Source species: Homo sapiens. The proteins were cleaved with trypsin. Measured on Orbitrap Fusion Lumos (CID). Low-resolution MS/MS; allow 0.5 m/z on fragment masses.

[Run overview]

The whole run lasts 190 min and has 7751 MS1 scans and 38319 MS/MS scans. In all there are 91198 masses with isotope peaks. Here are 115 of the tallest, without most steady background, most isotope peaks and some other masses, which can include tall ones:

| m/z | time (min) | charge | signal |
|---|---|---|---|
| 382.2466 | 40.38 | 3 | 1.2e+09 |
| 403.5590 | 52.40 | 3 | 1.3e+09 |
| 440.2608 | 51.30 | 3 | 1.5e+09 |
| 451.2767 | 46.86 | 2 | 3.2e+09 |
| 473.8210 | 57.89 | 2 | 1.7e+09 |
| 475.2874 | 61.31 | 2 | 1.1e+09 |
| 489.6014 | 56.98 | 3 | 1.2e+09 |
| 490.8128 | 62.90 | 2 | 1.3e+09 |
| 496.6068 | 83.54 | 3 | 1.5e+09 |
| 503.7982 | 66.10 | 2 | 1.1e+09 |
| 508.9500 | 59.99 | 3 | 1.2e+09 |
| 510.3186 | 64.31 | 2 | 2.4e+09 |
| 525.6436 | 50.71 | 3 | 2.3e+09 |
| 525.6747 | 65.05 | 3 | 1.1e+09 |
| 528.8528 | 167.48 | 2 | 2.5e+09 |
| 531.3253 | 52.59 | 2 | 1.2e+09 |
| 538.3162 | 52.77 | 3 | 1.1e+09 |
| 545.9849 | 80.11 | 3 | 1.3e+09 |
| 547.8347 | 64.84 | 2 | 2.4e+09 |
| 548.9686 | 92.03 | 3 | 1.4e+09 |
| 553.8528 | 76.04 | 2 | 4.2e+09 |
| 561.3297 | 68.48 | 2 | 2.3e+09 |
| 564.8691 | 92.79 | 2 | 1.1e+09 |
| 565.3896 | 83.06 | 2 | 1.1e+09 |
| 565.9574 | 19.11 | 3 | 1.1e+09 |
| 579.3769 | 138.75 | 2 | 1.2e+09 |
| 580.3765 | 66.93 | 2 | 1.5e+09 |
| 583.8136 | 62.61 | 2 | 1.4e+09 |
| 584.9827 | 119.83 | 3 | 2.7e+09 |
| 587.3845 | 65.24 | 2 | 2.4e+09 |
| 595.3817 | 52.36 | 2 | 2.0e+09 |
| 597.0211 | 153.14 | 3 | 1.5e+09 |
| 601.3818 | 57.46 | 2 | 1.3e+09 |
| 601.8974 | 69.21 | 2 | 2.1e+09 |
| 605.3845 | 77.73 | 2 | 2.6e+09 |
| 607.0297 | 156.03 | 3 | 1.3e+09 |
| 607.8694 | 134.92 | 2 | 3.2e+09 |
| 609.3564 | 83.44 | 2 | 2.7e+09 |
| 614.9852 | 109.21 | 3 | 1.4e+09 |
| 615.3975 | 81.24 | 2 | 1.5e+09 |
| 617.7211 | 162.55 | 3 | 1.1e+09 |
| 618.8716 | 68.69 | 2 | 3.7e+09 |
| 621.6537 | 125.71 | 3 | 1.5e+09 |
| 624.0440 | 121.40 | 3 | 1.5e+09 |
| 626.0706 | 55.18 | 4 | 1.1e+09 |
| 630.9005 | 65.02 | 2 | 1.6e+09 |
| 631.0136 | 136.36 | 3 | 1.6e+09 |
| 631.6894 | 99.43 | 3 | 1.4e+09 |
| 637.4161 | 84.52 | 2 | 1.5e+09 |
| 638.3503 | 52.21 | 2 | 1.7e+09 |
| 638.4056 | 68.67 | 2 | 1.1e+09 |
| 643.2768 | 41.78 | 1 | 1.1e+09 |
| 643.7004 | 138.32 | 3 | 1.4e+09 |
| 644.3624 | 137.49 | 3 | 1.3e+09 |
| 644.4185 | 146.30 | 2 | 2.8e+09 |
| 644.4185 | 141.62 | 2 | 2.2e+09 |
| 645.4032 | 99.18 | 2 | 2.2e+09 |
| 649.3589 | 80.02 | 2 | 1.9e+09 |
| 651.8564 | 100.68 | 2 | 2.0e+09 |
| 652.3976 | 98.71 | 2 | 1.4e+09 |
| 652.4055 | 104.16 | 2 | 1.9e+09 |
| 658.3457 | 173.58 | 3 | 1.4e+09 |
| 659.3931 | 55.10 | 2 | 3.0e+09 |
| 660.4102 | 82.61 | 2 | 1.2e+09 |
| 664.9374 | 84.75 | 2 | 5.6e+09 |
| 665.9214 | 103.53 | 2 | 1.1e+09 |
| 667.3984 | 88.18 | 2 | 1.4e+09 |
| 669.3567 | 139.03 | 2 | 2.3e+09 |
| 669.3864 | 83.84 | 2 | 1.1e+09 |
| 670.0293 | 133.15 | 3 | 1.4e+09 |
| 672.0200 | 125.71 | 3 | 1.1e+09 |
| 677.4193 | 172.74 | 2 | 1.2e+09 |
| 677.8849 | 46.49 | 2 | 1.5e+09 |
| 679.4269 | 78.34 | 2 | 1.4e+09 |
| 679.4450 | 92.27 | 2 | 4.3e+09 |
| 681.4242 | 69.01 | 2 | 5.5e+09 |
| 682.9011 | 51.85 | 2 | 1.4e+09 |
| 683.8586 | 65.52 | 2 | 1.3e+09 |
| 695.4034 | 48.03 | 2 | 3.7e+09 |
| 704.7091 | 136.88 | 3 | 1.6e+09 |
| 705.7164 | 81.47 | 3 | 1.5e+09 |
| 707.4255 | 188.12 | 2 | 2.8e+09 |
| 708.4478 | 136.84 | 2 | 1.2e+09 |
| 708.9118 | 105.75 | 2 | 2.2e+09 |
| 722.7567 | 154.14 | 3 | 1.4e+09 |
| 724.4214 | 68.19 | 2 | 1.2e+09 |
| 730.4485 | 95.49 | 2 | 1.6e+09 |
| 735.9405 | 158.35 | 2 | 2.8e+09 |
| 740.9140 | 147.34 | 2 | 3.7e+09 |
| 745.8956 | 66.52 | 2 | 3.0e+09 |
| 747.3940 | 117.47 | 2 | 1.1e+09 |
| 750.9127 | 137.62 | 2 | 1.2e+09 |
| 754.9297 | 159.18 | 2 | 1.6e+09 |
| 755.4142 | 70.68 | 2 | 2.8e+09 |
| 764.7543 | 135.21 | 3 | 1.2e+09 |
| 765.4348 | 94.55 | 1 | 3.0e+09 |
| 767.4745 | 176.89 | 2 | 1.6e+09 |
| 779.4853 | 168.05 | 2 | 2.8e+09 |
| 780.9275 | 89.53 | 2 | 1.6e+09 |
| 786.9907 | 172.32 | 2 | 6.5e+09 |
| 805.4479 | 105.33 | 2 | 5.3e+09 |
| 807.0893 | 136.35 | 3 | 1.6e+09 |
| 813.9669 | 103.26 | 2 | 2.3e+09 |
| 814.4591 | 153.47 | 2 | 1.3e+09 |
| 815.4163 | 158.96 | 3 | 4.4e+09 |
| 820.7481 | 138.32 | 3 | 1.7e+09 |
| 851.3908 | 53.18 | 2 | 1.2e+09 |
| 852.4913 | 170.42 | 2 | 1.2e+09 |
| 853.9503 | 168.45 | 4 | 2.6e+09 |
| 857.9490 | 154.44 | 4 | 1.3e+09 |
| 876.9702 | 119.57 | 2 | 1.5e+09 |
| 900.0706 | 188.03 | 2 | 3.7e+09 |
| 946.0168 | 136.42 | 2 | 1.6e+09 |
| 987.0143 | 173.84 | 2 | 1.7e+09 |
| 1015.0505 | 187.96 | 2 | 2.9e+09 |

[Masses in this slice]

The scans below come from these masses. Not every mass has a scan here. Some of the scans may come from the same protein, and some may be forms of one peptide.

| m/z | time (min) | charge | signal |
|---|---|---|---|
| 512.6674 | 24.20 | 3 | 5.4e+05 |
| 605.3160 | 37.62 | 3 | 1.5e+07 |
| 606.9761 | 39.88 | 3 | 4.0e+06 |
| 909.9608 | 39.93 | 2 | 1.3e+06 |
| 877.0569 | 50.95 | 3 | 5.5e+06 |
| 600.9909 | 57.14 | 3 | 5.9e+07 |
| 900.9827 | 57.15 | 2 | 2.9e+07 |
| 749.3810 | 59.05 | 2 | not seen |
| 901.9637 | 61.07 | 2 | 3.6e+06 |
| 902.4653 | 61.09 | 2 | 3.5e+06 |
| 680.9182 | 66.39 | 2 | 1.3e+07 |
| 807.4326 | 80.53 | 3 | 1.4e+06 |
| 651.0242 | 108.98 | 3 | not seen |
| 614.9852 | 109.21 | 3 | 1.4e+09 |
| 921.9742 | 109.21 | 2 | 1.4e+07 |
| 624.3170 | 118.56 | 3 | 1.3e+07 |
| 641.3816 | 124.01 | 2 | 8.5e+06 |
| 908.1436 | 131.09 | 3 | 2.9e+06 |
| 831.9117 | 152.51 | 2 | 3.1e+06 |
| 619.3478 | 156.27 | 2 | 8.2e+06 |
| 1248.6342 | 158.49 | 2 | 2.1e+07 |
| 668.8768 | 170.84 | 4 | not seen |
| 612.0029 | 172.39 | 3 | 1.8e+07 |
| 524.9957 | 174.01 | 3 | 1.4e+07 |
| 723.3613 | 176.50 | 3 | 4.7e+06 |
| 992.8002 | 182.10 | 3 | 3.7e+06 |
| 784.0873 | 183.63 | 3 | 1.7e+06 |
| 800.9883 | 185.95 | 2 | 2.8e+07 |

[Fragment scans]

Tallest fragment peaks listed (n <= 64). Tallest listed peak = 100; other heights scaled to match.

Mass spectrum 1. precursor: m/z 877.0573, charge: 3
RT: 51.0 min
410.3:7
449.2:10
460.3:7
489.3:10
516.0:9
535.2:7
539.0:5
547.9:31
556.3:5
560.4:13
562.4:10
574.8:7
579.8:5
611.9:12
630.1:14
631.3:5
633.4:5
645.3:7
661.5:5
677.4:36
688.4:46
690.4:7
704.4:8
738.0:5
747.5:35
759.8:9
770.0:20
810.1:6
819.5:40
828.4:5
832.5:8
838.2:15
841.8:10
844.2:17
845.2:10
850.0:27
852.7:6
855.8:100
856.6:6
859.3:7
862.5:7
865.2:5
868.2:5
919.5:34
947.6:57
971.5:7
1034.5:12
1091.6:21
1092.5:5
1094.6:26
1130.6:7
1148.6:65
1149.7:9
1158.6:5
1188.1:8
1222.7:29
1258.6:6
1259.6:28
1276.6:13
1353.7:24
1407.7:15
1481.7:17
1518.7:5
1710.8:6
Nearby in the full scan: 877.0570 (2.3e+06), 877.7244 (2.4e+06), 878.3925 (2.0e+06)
Peak labels:
855.8 → b13++
1148.6 → y13
947.6 → b6
688.4 → b4
819.5 → b5
677.4 → b9++
747.5 → y8
919.5 → y10
547.9 → b7++
1222.7 → b8
1259.6 → y14-NH3
1094.6 → b7
1353.7 → b9
1091.6 → y12
770.0 → b11++
1481.7 → b10
838.2 → b22+++
1407.7 → y15
630.1 → y14-H2O++
1276.6 → y14
560.4 → b3
611.9 → b8++
1034.5 → y11
562.4 → y5
489.3 → b2
841.8 → y17++
449.2 → y4
1149.7 → y13 M+1
704.4 → y15++
1188.1 → b21++
574.8 → y13++
690.4 → y7
1130.6 → y13-H2O
862.5 → y9
410.3 → b5++
971.5 → y19++
460.3 → y10++
1258.6 → y14-H2O
1710.8 → b13
1518.7 → y16-NH3
633.4 → y6
1092.5 → y12 M+1
Suggested sequence: (+229.16)-MQAQMQM(+15.99)QMQGGDGDGGALGHHV 98%
Protein: Septin-2 (SEPTIN2, Q15019)

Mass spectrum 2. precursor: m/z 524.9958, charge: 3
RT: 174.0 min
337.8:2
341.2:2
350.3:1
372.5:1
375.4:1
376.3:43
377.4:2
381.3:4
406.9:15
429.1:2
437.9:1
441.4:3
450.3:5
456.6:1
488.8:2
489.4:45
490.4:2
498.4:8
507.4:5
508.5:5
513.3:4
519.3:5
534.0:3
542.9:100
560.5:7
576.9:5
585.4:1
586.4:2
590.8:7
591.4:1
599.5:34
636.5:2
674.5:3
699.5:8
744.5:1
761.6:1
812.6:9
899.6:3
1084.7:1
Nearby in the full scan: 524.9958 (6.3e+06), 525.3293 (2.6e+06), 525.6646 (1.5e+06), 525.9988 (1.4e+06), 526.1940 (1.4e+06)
Peak labels:
542.9 → b8++
489.4 → y2
376.3 → y1
599.5 → b9++
406.9 → b5++
812.6 → b5
498.4 → b7-H2O++
699.5 → b4
560.5 → y3
519.3 → prec-H2O+++
450.3 → b6++
507.4 → b7++
381.3 → y5++
441.4 → b6-H2O++
534.0 → b8-H2O++
674.5 → y4
899.6 → b6
490.4 → y2 M+1
377.4 → y1 M+1
586.4 → b3
761.6 → y5
1084.7 → b8
Suggested sequence: (+229.16)-INEILSNALK(+229.16) 99%
Protein: Heterogeneous nuclear ribonucleoprotein M (HNRNPM, P52272)

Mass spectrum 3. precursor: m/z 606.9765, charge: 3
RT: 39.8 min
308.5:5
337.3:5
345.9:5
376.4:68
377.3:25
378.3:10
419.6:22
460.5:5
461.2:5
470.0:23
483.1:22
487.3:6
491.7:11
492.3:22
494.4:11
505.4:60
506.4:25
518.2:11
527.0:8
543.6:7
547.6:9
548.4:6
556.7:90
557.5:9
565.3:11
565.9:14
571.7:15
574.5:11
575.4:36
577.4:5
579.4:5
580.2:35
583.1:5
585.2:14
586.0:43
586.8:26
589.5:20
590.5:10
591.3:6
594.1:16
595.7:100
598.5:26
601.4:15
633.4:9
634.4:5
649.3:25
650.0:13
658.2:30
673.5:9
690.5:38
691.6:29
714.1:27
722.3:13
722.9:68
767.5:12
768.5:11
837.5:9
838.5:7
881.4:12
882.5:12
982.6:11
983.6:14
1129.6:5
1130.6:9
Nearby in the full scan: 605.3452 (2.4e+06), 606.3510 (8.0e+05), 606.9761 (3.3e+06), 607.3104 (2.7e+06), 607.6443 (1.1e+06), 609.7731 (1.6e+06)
Peak labels:
556.7 → b7-H2O++
376.4 → y1
505.4 → y2
690.5 → y4
658.2 → b9++
506.4 → y2 M+1
377.3 → y1 M+1
470.0 → y6++
419.6 → y5++
589.5 → b3-H2O
594.1 → b8++
601.4 → prec-H2O+++
722.3 → b10++
767.5 → b4
881.4 → b5
491.7 → b6++
982.6 → b6
494.4 → b2
565.3 → b7++
590.5 → b3-H2O M+1
837.5 → y5
673.5 → y4-NH3
633.4 → y3
527.0 → y7++
487.3 → y2-H2O
345.9 → y4++
579.4 → a3
1129.6 → b7
Suggested sequence: (+229.16)-TYLC(+57.02)NTM(+15.99)GQEK(+229.16) 99%
Protein: Zinc finger MYM-type protein 1 (ZMYM1, Q5SVZ6)

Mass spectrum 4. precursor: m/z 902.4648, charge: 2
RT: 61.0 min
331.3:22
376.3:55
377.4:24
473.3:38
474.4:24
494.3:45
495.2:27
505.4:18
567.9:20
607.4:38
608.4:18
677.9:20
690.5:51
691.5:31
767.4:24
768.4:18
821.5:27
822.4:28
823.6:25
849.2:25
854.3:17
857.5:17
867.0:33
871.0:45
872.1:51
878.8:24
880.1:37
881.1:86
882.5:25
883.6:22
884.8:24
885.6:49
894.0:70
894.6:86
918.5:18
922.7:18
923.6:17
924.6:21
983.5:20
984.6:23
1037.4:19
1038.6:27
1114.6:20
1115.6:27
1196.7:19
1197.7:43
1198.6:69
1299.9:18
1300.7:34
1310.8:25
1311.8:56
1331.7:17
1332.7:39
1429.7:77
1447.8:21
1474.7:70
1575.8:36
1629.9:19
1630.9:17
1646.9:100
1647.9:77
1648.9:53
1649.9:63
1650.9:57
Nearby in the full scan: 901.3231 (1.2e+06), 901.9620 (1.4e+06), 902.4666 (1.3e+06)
Compared with scan 3, this peptide measures about 14.99 Da lighter. Shared peaks include scan 3's b2, b4, y1, y2 and y4. Shifted by that mass: scan 3's b7 to 1114.6.
Peak labels:
376.3 → y1
690.5 → y4
494.3 → b2
1197.7 → y8
607.4 → b3
821.5 → y5
1310.8 → y9
882.5 → b5
767.4 → b4
331.3 → b1
1114.6 → b7
983.5 → b6
608.4 → b3 M+1
505.4 → y2
922.7 → y6
Suggested sequence: (+229.16)-TYLC(+57.02)N(+0.98)TMGQEK(+229.16) 85%; else (+229.16)-TYLC(+57.02)NTMGQEK(+229.16) at M+1 5%
Protein: Zinc finger MYM-type protein 1 (ZMYM1, Q5SVZ6)

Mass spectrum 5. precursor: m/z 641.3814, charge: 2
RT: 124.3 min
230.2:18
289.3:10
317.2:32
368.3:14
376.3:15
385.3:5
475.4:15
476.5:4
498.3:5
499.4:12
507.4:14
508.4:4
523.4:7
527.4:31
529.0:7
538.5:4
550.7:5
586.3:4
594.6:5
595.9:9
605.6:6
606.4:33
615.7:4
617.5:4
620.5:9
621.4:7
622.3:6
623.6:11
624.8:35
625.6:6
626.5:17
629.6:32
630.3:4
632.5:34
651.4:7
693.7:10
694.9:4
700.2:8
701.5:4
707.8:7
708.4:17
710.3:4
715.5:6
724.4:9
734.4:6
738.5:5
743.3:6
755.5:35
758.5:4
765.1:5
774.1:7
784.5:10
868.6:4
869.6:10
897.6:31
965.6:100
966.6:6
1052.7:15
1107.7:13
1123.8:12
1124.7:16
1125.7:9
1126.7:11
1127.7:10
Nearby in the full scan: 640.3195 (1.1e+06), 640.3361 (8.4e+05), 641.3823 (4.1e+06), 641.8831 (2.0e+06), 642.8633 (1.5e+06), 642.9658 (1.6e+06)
Peak labels:
965.6 → y8
755.5 → y6
632.5 → prec-H2O++
606.4 → b4-H2O
317.2 → b1
897.6 → b6
527.4 → b3
368.3 → y3-NH3
1107.7 → b8
499.4 → a3
289.3 → a1
869.6 → a6
784.5 → b5
385.3 → y3
738.5 → y6-NH3
498.3 → y4
868.6 → y7
Suggested sequence: (+229.16)-SPIPC(+57.02)LPLR 99%
Protein: Lethal(3)malignant brain tumor-like protein 3 (L3MBTL3, Q96JM7)

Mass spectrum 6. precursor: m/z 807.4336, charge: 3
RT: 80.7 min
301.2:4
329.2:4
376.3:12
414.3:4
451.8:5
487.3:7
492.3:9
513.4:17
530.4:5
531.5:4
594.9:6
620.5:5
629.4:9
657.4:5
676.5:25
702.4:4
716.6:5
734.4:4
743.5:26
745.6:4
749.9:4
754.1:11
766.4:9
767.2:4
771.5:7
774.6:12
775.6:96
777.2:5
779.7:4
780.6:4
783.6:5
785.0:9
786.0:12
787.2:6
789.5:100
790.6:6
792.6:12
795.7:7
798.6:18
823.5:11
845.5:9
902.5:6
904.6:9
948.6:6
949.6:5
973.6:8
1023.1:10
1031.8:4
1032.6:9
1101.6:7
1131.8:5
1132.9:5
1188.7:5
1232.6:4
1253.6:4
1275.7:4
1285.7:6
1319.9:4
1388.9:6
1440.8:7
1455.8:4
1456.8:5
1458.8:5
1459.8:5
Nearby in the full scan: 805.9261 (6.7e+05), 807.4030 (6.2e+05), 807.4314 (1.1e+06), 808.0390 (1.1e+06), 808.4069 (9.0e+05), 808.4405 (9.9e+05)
Peak labels:
775.6 → y4
676.5 → y3
513.4 → y2
376.3 → y1
823.5 → b15++
1023.1 → b18++
629.4 → b5
1032.6 → y6
904.6 → y5
845.5 → b7
973.6 → b9
1101.6 → b10
487.3 → b9++
902.5 → b8
594.9 → b11++
1388.9 → b13
716.6 → b6
530.4 → a4
1188.7 → b11
1275.7 → b12
414.3 → b2
1319.9 → y9
301.2 → b1
Suggested sequence: (+229.16)-AIGSASEGAQSSLQEVYHK(+229.16) 99%
Protein: Proteasome subunit alpha type-5 (PSMA5, P28066)

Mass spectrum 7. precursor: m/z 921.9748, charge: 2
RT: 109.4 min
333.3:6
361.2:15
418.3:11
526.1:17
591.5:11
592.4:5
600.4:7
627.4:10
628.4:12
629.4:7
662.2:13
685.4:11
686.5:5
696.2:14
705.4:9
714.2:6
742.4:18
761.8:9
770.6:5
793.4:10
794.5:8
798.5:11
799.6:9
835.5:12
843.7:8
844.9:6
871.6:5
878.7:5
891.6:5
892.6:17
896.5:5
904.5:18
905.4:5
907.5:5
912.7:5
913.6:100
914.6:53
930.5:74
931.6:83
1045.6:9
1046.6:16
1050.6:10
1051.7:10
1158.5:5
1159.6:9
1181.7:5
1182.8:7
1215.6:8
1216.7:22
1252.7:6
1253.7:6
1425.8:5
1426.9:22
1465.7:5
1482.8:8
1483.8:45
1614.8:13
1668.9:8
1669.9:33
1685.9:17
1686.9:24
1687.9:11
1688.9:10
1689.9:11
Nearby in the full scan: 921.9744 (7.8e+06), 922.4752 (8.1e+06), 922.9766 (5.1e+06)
Peak labels:
930.5 → y8
1426.9 → b12
526.1 → b8++
361.2 → b1
628.4 → b4
685.4 → b5
798.5 → b6
591.5 → y5 or b9++
418.3 → b2
793.4 → y7
1050.6 → b8
1045.6 → y9
1482.8 → y14
1668.9 → b14
1215.6 → y11
600.4 → a4
333.3 → a1
1252.7 → b10
686.5 → b5 M+1
1181.7 → b9
896.5 → b7-NH3
1425.8 → y13
1158.5 → y10
1465.7 → y14-NH3
Suggested sequence: (+229.16)-MGPLGLDHMASSIER 99%
Protein: Heterogeneous nuclear ribonucleoprotein M (HNRNPM, P52272)

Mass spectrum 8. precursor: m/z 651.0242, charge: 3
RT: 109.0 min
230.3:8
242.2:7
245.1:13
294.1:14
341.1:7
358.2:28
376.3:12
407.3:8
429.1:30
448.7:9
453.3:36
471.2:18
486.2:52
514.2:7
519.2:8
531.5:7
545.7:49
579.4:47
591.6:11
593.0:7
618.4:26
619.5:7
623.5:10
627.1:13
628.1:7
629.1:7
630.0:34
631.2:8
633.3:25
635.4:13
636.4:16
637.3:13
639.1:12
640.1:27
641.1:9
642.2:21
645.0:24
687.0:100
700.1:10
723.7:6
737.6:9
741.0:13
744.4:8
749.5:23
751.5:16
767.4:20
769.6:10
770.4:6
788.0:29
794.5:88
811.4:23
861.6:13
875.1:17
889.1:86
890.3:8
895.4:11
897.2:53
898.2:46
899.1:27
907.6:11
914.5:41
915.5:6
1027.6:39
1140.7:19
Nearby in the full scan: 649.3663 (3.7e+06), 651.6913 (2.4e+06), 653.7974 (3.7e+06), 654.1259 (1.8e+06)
Peak labels:
687.0 → y12++
889.1 → b14++
579.4 → b3
914.5 → b6
1027.6 → b7
453.3 → y4-H2O
788.0 → y14++
749.5 → b5-H2O
811.4 → y7
767.4 → b5
1140.7 → b8
471.2 → y4
741.0 → b11++
907.6 → y8-NH3
744.4 → y13++
519.2 → y9++
514.2 → b7++
593.0 → y10++
915.5 → b6 M+1
Suggested sequence: (+229.16)-FSDSTFLLPSRPAQR 99%
Protein: G patch domain-containing protein 2-like (GPATCH2L, Q9NWQ4)

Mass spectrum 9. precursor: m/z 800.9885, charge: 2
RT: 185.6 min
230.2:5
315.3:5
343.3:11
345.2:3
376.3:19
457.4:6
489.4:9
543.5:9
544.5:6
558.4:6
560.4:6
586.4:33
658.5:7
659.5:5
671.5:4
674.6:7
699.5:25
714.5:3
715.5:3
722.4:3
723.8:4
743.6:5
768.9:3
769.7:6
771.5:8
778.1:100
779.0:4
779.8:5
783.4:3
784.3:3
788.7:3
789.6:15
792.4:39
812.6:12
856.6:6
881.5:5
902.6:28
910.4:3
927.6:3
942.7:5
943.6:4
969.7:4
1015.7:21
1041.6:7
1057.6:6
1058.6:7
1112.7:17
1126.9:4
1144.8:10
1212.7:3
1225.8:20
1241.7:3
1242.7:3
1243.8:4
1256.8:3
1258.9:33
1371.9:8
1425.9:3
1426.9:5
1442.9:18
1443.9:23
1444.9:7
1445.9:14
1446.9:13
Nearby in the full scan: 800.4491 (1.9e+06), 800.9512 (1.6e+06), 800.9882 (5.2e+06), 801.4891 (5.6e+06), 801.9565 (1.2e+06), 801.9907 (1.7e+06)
Relative to scan 2, the neutral mass is about 28.00 Da heavier. The peaks in common include scan 2's b3, b4, b5, y1, y2, y3 and y4. Shifted by that mass: scan 2's b6 to 927.6, b8 to 1112.7, y5 to 789.6.
Peak labels:
792.4 → prec-H2O++
586.4 → b3
1258.9 → y9
902.6 → y6
699.5 → b4
1015.7 → y7
1225.8 → b9
376.3 → y1
1112.7 → b8
789.6 → y5
812.6 → b5
343.3 → b1
1144.8 → y8
489.4 → y2
543.5 → y3-NH3
771.5 → y5-H2O
674.6 → y4
1041.6 → b7
560.4 → y3
457.4 → b2
558.4 → a3
315.3 → a1
1126.9 → y8-H2O
671.5 → a4
1241.7 → y9-NH3
927.6 → b6
Suggested sequence: (+229.16)-INEILS(+27.99)NALK(+229.16) 90%
Protein: Heterogeneous nuclear ribonucleoprotein M (HNRNPM, P52272)

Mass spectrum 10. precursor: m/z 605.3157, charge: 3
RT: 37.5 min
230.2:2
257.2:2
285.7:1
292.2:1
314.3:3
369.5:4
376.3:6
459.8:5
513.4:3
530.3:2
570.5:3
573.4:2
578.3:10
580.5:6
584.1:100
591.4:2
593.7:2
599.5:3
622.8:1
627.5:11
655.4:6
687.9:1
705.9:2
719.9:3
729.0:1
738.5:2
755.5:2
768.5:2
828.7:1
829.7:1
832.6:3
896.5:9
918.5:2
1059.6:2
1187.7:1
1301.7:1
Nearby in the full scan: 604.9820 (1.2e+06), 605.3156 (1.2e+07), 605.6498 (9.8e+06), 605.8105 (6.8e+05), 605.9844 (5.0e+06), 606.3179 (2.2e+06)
Peak labels:
627.5 → y4
896.5 → b5
376.3 → y1
580.5 → y8++
655.4 → b3
459.8 → y6++
719.9 → b10++
314.3 → y4++
513.4 → y2
599.5 → prec-H2O+++
570.5 → y3
257.2 → y2++
768.5 → b4
1059.6 → b6
755.5 → y5
918.5 → y6
1187.7 → b7
1301.7 → b9
Suggested sequence: (+229.16)-M(+15.99)YDLQYQGGHK(+229.16) 99%
Protein: E3 SUMO-protein ligase CBX4 (CBX4, O00257)

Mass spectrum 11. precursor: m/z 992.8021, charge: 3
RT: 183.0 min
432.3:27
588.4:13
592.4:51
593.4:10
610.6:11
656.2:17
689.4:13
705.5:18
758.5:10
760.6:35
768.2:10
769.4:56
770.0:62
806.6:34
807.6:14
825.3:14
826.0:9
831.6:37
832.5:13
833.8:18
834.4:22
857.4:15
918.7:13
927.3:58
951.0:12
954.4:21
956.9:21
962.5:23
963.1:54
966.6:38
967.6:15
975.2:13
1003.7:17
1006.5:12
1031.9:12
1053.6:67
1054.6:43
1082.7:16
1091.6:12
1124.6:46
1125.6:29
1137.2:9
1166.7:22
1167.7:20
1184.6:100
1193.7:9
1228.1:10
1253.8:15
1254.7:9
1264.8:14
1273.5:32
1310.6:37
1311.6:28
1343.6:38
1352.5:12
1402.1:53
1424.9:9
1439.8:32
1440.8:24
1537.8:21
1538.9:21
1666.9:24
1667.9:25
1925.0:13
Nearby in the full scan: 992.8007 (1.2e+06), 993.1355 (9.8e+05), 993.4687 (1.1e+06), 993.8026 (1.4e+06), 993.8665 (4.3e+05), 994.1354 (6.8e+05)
Peak labels:
1053.6 → y9
927.3 → b15++
769.4 → b13++
1402.1 → b24++
592.4 → y5
1124.6 → y10
1054.6 → y9 M+1
966.6 → y8
831.6 → b6
1310.6 → y11
760.6 → b5
806.6 → y7
1273.5 → b21++
1439.8 → y12
1125.6 → y10 M+1
1311.6 → y11 M+1
432.3 → y4
1666.9 → y14 or b14
1440.8 → y12 M+1
962.5 → b16++
1166.7 → b9
1537.8 → b13
1538.9 → b13 M+1
1167.7 → b9 M+1
705.5 → y6
1003.7 → b8
656.2 → y11++ or b11++
1253.8 → b10
967.6 → y8 M+1
807.6 → y7 M+1
832.5 → b6 M+1
588.4 → b3
689.4 → b4
1352.5 → b23++
768.2 → y13-H2O++
593.4 → y5 M+1
1254.7 → b10 M+1
1424.9 → b12
Suggested sequence: (+229.16)-MVQTAAGDYSGNIEWASC(+57.02)TLC(+57.02)SAVR 99%
Protein: Nischarin (NISCH, Q9Y2I1)

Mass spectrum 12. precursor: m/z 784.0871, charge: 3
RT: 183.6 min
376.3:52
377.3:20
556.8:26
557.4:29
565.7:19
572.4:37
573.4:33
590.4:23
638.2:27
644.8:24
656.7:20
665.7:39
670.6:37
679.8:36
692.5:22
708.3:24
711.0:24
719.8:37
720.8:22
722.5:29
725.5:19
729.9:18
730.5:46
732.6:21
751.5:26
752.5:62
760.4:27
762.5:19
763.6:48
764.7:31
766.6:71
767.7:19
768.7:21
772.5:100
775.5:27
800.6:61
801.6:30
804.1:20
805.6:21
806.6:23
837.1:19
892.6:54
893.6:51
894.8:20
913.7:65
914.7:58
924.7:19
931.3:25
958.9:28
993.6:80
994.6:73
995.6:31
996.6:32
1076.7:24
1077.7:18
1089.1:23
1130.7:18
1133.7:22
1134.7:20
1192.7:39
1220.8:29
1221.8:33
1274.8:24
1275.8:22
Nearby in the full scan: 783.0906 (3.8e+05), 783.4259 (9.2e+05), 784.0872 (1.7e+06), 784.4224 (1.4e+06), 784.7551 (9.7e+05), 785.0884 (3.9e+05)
Peak labels:
993.6 → y8
913.7 → b6
800.6 → b5
892.6 → y7
572.4 → b3-H2O
719.8 → y12++
679.8 → b10++
801.6 → b5 M+1
1220.8 → b9
958.9 → b15++
638.2 → y11++
1076.7 → b7
1274.8 → y11
1089.1 → b17++
590.4 → b3
1133.7 → b8
692.5 → y5
1275.8 → y11 M+1
805.6 → y6
1134.7 → b8 M+1
924.7 → y16++
1130.7 → y9
1077.7 → b7 M+1
729.9 → b11++
Suggested sequence: (+229.16)-LC(+57.02)SPILYGSHTSLQEFLR 99%
Protein: Nischarin (NISCH, Q9Y2I1)

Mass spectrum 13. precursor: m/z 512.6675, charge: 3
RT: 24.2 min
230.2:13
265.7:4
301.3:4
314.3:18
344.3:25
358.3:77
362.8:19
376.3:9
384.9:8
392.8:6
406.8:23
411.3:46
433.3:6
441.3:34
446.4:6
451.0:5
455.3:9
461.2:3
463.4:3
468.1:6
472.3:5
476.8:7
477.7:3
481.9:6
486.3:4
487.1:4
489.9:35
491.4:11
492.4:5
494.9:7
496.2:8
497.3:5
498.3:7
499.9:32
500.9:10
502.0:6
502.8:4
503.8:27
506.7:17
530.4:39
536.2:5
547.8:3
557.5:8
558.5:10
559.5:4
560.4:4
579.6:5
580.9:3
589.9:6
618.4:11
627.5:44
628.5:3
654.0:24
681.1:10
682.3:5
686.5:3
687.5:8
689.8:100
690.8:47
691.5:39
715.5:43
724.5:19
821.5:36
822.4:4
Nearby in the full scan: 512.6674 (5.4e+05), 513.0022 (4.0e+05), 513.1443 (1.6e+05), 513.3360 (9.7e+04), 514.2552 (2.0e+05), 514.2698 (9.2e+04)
Peak labels:
358.3 → b2 or y1-H2O
411.3 → y6++
627.5 → y4
715.5 → b3
530.4 → y3
821.5 → y6
503.8 → b6++
406.8 → b4++
724.5 → y5
362.8 → y5++
314.3 → y4++
506.7 → prec-H2O+++
618.4 → y8++
455.3 → b5++
376.3 → y1
687.5 → a3
433.3 → y2
589.9 → y7++
822.4 → y6 M+1
301.3 → b1
628.5 → y4 M+1
Suggested sequence: (+229.16)-AGK(+229.16)PPPPGK(+229.16) 99%
Protein: E3 SUMO-protein ligase CBX4 (CBX4, O00257)

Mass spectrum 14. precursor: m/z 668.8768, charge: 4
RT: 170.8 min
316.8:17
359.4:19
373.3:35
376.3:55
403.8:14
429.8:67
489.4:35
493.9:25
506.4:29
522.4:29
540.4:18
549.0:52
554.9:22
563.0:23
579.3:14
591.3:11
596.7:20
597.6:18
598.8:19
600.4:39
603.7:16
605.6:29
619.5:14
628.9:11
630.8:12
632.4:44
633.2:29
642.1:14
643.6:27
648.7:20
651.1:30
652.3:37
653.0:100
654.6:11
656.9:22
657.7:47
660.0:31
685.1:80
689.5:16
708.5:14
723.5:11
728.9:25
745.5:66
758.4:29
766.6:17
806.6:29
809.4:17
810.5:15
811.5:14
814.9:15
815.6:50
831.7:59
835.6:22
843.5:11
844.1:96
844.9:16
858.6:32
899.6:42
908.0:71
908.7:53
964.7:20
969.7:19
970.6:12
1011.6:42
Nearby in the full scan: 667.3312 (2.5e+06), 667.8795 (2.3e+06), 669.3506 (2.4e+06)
Peak labels:
653.0 → b9++
844.1 → y10++
685.1 → y7++
908.0 → y11++
745.5 → b4
831.7 → b10++
376.3 → y1
815.6 → y9++
632.4 → b3
1011.6 → y6
489.4 → y2
858.6 → b5
506.4 → y6++ or y8+++
964.7 → y12++
579.3 → b8++
Suggested sequence: (+229.16)-C(+57.02)QNILQGNFK(+229.16)PDFYLK(+229.16) 99%
Protein: Cytokine-like nuclear factor N-PAC (GLYR1, Q49A26)

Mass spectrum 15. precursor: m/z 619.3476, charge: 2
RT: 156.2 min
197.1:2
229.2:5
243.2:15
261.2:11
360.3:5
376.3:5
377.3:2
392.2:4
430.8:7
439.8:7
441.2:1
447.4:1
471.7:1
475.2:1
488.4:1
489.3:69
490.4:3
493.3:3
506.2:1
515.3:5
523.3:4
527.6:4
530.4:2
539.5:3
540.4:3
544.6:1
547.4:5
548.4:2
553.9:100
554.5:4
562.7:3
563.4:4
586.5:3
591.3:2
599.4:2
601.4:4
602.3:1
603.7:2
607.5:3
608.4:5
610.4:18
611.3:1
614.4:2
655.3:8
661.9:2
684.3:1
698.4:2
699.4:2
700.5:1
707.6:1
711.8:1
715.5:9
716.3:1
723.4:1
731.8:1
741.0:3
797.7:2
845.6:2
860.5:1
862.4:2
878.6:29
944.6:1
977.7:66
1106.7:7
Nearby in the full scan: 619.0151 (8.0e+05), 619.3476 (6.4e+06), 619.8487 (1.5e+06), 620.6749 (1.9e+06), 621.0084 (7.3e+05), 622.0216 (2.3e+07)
Peak labels:
977.7 → b7
878.6 → b6
610.4 → prec-H2O++
243.2 → y2-H2O
261.2 → y2
715.5 → b5
1106.7 → b8
515.3 → b3
360.3 → y3
523.3 → y4
586.5 → a4
614.4 → b4
716.3 → b5 M+1
Suggested sequence: (+229.16)-VGEVTYVEL 99%
Protein: Heterogeneous nuclear ribonucleoprotein M (HNRNPM, P52272) (or a close relative)

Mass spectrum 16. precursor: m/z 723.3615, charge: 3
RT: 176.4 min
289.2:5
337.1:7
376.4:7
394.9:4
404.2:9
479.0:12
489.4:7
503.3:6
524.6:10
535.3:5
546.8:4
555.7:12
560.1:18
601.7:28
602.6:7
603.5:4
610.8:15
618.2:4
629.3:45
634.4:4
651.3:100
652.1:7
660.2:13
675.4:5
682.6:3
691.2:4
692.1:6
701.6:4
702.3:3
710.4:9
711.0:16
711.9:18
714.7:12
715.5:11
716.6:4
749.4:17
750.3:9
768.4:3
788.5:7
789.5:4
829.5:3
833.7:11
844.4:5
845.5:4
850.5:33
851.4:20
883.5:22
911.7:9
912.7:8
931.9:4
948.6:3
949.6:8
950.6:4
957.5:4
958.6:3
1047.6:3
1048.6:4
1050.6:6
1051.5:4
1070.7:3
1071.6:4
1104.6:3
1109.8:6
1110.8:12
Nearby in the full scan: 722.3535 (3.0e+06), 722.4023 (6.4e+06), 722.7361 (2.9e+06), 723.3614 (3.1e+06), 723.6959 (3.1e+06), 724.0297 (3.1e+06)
Peak labels:
651.3 → b10-H2O++
850.5 → y7
851.4 → y7 M+1
560.1 → b8++
749.4 → y6
610.8 → y11++ or b9++
660.2 → b10++
833.7 → b13++
524.6 → b7++
710.4 → b11++
404.2 → y3
750.3 → y6 M+1
949.6 → y8
788.5 → b5
1050.6 → y9
503.3 → y4
675.4 → b4
289.2 → y2
634.4 → y5
1051.5 → y9 M+1
789.5 → b5 M+1
950.6 → y8 M+1
948.6 → b6
1047.6 → b7
Suggested sequence: (+229.16)-NPSFIC(+57.02)VATVTDMVDNR 99%
Protein: Lethal(3)malignant brain tumor-like protein 3 (L3MBTL3, Q96JM7)

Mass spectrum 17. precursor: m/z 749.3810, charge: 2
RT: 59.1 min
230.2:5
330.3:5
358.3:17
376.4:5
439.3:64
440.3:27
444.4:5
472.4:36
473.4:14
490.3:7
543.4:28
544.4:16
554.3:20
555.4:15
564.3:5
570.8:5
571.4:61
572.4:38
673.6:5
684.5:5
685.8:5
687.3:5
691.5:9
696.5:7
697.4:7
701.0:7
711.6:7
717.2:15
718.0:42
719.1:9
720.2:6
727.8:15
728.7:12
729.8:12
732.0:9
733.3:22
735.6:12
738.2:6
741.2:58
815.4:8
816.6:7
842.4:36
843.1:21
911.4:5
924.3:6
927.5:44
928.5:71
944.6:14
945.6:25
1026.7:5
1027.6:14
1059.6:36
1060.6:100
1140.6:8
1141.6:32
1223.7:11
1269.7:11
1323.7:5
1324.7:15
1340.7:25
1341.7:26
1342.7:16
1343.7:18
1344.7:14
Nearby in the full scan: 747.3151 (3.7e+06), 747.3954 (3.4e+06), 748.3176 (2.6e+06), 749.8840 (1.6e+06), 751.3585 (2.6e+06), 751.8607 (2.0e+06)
Peak labels:
439.3 → y3
571.4 → b3
927.5 → y7
1059.6 → b7
472.4 → b2
543.4 → a3
554.3 → y4 or b3-NH3
358.3 → b1
473.4 → b2 M+1
944.6 → b6
1140.6 → y9
815.4 → b5
1323.7 → b9
1026.7 → y8
444.4 → a2
330.3 → a1
570.8 → y9++
Suggested sequence: (+229.16)-QNVPFEDYTR 99%
Protein: Centrosomal protein of 83 kDa (CEP83, Q9Y592)

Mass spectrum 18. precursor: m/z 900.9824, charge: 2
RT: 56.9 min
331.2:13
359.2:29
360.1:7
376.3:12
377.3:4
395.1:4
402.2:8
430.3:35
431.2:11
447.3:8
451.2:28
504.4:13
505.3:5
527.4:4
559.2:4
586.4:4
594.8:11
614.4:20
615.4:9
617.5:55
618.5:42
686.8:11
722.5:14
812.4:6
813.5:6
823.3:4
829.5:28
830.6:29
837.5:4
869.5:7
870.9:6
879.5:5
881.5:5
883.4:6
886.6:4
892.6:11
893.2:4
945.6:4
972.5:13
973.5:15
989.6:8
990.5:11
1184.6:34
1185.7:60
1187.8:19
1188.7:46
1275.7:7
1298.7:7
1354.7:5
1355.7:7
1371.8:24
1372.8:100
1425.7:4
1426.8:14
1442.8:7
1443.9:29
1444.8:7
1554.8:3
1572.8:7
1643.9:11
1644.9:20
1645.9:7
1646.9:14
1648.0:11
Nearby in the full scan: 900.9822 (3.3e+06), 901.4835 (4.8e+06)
Peak labels:
617.5 → y4
430.3 → b2
1184.6 → b9
359.2 → b1
829.5 → y6
1371.8 → y11
614.4 → b4
1187.8 → y9
972.5 → b7
504.4 → y3
331.2 → a1
376.3 → y1
431.2 → b2 M+1
594.8 → y9++
686.8 → y11++
615.4 → b4 M+1
989.6 → y7
447.3 → y2
402.2 → a2
360.1 → b1 M+1
1442.8 → y12
1354.7 → b11
505.3 → y3 M+1
527.4 → b3
377.3 → y1 M+1
586.4 → a4
1425.7 → b12
Suggested sequence: (+229.16)-EAPSPTC(+57.02)PDLGAK(+229.16) 99%
Protein: E3 SUMO-protein ligase CBX4 (CBX4, O00257)

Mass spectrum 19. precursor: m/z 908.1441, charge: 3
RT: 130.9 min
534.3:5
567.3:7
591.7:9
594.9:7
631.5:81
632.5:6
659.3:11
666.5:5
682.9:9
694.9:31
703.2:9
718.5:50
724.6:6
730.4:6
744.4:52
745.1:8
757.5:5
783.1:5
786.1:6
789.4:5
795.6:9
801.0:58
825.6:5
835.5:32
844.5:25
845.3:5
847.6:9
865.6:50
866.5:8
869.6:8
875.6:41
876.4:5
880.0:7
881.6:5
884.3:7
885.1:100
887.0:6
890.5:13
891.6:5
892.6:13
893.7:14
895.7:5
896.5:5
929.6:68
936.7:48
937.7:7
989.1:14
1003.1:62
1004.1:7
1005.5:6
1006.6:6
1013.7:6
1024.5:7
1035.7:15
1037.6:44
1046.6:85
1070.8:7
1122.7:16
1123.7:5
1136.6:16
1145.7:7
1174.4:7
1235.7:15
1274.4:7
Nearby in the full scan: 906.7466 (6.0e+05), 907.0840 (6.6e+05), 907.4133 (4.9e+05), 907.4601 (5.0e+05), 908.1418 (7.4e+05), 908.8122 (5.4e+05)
Peak labels:
885.1 → b15-H2O++
1046.6 → b18++
631.5 → y4
929.6 → b16++
1003.1 → b17++
801.0 → b13++
744.4 → b12++
718.5 → y5
865.6 → y6
936.7 → y7
1037.6 → b18-H2O++
835.5 → b14-H2O++
694.9 → b11++
844.5 → b14++
1122.7 → y9
1136.6 → b20-H2O++
1235.7 → y10
1035.7 → y8
890.5 → b6-NH3
659.3 → b10++
847.6 → y6-H2O
866.5 → y6 M+1
1145.7 → b20++
594.9 → b9++
1174.4 → b21++
937.7 → y7 M+1
632.5 → y4 M+1
891.6 → b6-NH3 M+1
1123.7 → y9 M+1
Suggested sequence: (+229.16)-C(+57.02)TSSLEGHSEAVISVAFSPTGK(+229.16) 99%
Protein: Notchless protein homolog 1 (NLE1, Q9NVX2)

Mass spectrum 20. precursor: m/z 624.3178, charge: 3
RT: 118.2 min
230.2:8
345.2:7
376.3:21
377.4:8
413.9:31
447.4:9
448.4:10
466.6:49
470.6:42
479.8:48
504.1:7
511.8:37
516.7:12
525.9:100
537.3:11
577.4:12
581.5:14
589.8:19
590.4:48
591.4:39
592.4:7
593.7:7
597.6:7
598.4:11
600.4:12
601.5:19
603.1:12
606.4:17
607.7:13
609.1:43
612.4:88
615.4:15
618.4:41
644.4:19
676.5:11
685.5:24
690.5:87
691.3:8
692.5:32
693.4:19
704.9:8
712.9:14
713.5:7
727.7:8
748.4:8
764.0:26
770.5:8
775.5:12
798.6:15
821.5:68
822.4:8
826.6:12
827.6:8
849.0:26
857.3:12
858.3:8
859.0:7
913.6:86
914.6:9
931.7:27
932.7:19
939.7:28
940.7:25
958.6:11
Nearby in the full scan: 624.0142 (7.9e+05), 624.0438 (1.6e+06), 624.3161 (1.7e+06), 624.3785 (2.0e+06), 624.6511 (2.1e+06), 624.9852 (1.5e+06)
Compared with scan 7, this peptide measures about 28.00 Da heavier. Shared peaks include scan 7's b5, b6 and b8++. Shifted by that mass: scan 7's y7 to 821.5, y8 to 958.6.
Peak labels:
525.9 → b8++
690.5 → y6
913.6 → b7
821.5 → y7
479.8 → y8++
618.4 → prec-H2O+++
849.0 → b14++
685.5 → b5
798.6 → b6
775.5 → b13-H2O++
600.4 → a4
537.3 → y9++
958.6 → y8
448.4 → b7-H2O++
914.6 → b7 M+1
727.7 → y13++
691.3 → y6 M+1
770.5 → a6
822.4 → y7 M+1
593.7 → y10++
Suggested sequence: (+229.16)-MGPLGLDHMAS(+27.99)SIER 60%; else (+229.16)-MGPLGLDHMASS(+27.99)IER 25%
Protein: Heterogeneous nuclear ribonucleoprotein M (HNRNPM, P52272)

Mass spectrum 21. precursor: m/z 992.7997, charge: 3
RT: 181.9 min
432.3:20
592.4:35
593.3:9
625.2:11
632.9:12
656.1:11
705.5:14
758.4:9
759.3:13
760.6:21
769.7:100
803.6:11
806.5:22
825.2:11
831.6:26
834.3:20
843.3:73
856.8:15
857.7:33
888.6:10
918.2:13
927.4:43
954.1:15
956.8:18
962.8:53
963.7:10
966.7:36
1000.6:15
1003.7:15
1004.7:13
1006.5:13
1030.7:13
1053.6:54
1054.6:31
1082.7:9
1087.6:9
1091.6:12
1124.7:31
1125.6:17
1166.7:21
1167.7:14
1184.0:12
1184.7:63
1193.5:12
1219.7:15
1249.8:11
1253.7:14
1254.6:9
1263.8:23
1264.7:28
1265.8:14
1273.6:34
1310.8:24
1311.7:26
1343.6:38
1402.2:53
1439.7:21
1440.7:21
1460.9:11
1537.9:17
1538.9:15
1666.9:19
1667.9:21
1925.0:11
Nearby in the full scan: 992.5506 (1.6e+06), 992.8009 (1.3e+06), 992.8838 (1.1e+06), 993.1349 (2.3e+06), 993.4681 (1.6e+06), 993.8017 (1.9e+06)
The same precursor as scan 11. Shared peaks include that scan's b16++, y5, y6, y7, y8, y9, y10 and y12.
Peak labels:
769.7 → b13++
1053.6 → y9
962.8 → b16++
927.4 → b15++
966.7 → y8
592.4 → y5
1054.6 → y9 M+1
1124.7 → y10
831.6 → b6
1310.8 → b11 or y11
806.5 → y7
1440.7 → y12 M+1
1439.7 → y12
760.6 → b5
1166.7 → b9
834.3 → y14++ or b14++
1666.9 → y14 or b14
1125.6 → y10 M+1
1537.9 → b13
1538.9 → b13 M+1
1003.7 → b8
1253.7 → b10
705.5 → y6
1167.7 → b9 M+1
918.2 → b15-H2O++
1193.5 → b20++
825.2 → b14-H2O++ or y14-H2O++
656.1 → y11++ or b11++
803.6 → a6
888.6 → b7
1254.6 → b10 M+1
593.3 → y5 M+1
Suggested sequence: (+229.16)-MVQTAAGDYSGNIEWASC(+57.02)TLC(+57.02)SAVR 99%
Protein: Nischarin (NISCH, Q9Y2I1)

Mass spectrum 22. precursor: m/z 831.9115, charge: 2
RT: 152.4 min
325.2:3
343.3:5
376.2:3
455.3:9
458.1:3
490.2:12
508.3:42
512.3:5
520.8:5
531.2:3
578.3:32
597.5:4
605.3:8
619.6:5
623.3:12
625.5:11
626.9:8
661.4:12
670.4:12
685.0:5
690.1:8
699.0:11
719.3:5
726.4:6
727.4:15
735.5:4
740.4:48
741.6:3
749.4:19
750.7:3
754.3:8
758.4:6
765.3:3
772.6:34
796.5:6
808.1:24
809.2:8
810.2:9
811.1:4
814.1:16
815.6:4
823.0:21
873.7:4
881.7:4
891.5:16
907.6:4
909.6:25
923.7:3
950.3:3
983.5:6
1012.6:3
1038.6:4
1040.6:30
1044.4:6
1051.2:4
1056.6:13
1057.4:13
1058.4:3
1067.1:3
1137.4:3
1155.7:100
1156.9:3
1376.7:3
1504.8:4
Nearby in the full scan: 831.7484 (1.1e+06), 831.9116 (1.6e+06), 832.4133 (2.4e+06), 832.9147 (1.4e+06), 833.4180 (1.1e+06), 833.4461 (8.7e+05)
Peak labels:
1155.7 → b8
740.4 → b12-H2O++
508.3 → y5
772.6 → b5
578.3 → b8++
1040.6 → b7
909.6 → b6
823.0 → prec-H2O++
749.4 → b12++
891.5 → y8
661.4 → b10-H2O++
623.3 → y6
490.2 → y5-H2O
670.4 → b10++
699.0 → b11++
625.5 → b4
455.3 → b6++
605.3 → y6-H2O
512.3 → b3
1038.6 → y9
597.5 → a4
1156.9 → b8 M+1
1376.7 → y12
Suggested sequence: (+229.16)-GPQLFHMDPSGTF 99%
Protein: Proteasome subunit alpha type-5 (PSMA5, P28066)

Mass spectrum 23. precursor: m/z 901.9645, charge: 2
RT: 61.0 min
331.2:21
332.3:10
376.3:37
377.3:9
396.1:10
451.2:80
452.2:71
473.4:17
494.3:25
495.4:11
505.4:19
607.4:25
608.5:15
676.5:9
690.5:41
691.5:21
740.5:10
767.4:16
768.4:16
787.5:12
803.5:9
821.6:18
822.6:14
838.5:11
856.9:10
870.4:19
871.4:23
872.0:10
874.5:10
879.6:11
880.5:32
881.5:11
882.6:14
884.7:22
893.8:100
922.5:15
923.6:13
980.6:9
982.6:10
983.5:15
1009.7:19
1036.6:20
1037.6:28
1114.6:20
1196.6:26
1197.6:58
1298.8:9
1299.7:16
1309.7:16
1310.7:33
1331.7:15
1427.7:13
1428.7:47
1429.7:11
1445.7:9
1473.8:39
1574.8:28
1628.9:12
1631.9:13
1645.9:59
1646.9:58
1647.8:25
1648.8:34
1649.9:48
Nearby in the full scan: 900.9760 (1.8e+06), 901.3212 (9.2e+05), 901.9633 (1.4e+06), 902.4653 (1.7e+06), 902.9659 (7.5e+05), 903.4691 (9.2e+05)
Compared with scan 4, the neutral mass is about 1.00 Da lighter. The peaks in common include scan 4's b2, b3, b4, y1, y2, y4, y5 and y6.
Peak labels:
690.5 → y4
376.3 → y1
1196.6 → y8
607.4 → b3
494.3 → b2
331.2 → b1
691.5 → y4 M+1
1036.6 → y7
505.4 → y2
821.6 → y5
1309.7 → y9
767.4 → b4
922.5 → y6
1427.7 → b10
982.6 → b6
377.3 → y1 M+1
803.5 → y5-H2O
Suggested sequence: (+229.16)-TYLC(+57.02)NTMGQEK(+229.16) 99%
Protein: Zinc finger MYM-type protein 1 (ZMYM1, Q5SVZ6)

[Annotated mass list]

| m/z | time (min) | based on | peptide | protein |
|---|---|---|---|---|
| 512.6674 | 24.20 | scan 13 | (+229.16)-AGK(+229.16)PPPPGK(+229.16) | CBX4 |
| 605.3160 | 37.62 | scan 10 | (+229.16)-M(+15.99)YDLQYQGGHK(+229.16) | CBX4 |
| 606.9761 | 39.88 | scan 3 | (+229.16)-TYLC(+57.02)NTM(+15.99)GQEK(+229.16) | ZMYM1 |
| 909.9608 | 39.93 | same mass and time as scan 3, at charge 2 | (+229.16)-TYLC(+57.02)NTM(+15.99)GQEK(+229.16) | ZMYM1 |
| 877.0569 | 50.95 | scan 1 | (+229.16)-MQAQMQM(+15.99)QMQGGDGDGGALGHHV | SEPTIN2 |
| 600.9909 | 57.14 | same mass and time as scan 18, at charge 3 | (+229.16)-EAPSPTC(+57.02)PDLGAK(+229.16) | CBX4 |
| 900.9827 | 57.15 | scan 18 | (+229.16)-EAPSPTC(+57.02)PDLGAK(+229.16) | CBX4 |
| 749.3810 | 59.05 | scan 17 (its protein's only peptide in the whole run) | (+229.16)-QNVPFEDYTR | CEP83 (rests on one peptide) |
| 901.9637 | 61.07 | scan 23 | (+229.16)-TYLC(+57.02)NTMGQEK(+229.16) | ZMYM1 |
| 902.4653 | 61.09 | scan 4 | (+229.16)-TYLC(+57.02)N(+0.98)TMGQEK(+229.16) | ZMYM1 |
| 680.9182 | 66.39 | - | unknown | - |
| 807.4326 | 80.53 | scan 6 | (+229.16)-AIGSASEGAQSSLQEVYHK(+229.16) | PSMA5 |
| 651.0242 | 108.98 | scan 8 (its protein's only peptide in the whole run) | (+229.16)-FSDSTFLLPSRPAQR | GPATCH2L (rests on one peptide) |
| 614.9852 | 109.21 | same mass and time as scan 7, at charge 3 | (+229.16)-MGPLGLDHMASSIER | HNRNPM |
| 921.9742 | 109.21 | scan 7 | (+229.16)-MGPLGLDHMASSIER | HNRNPM |
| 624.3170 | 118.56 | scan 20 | (+229.16)-MGPLGLDHMAS(+27.99)SIER (site uncertain) | HNRNPM |
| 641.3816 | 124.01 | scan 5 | (+229.16)-SPIPC(+57.02)LPLR | L3MBTL3 |
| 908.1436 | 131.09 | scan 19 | (+229.16)-C(+57.02)TSSLEGHSEAVISVAFSPTGK(+229.16) | NLE1 |
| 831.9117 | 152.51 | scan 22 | (+229.16)-GPQLFHMDPSGTF | PSMA5 |
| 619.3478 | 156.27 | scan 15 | (+229.16)-VGEVTYVEL | HNRNPM (or a close relative) |
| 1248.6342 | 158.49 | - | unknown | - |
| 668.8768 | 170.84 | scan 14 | (+229.16)-C(+57.02)QNILQGNFK(+229.16)PDFYLK(+229.16) | GLYR1 |
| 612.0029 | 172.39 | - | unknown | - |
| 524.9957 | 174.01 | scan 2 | (+229.16)-INEILSNALK(+229.16) | HNRNPM |
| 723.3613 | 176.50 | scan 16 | (+229.16)-NPSFIC(+57.02)VATVTDMVDNR | L3MBTL3 |
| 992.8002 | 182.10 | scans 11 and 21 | (+229.16)-MVQTAAGDYSGNIEWASC(+57.02)TLC(+57.02)SAVR | NISCH |
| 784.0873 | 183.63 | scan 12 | (+229.16)-LC(+57.02)SPILYGSHTSLQEFLR | NISCH |
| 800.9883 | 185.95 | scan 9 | (+229.16)-INEILS(+27.99)NALK(+229.16) | HNRNPM |

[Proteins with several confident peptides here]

- Scans 2, 7, 9, 15 and 20: 3 peptides of Heterogeneous nuclear ribonucleoprotein M (HNRNPM, P52272). These scans cover residues 95-103, 372-381 and 457-471 of its 730 residues. 1 of the peptides could also come from a close relative.
- Scans 5 and 16: 2 peptides of Lethal(3)malignant brain tumor-like protein 3 (L3MBTL3, Q96JM7). These scans cover residues 384-400 and 678-686 of its 780 residues.
- Scans 6 and 22: 2 peptides of Proteasome subunit alpha type-5 (PSMA5, P28066). These scans cover residues 150-162 and 169-187 of its 241 residues.
- Scans 10, 13 and 18: 3 peptides of E3 SUMO-protein ligase CBX4 (CBX4, O00257). These scans cover residues 138-146 and 168-191 of its 560 residues.
- Scans 11, 12 and 21: 2 peptides of Nischarin (NISCH, Q9Y2I1). These scans cover residues 819-836 and 867-891 of its 1504 residues.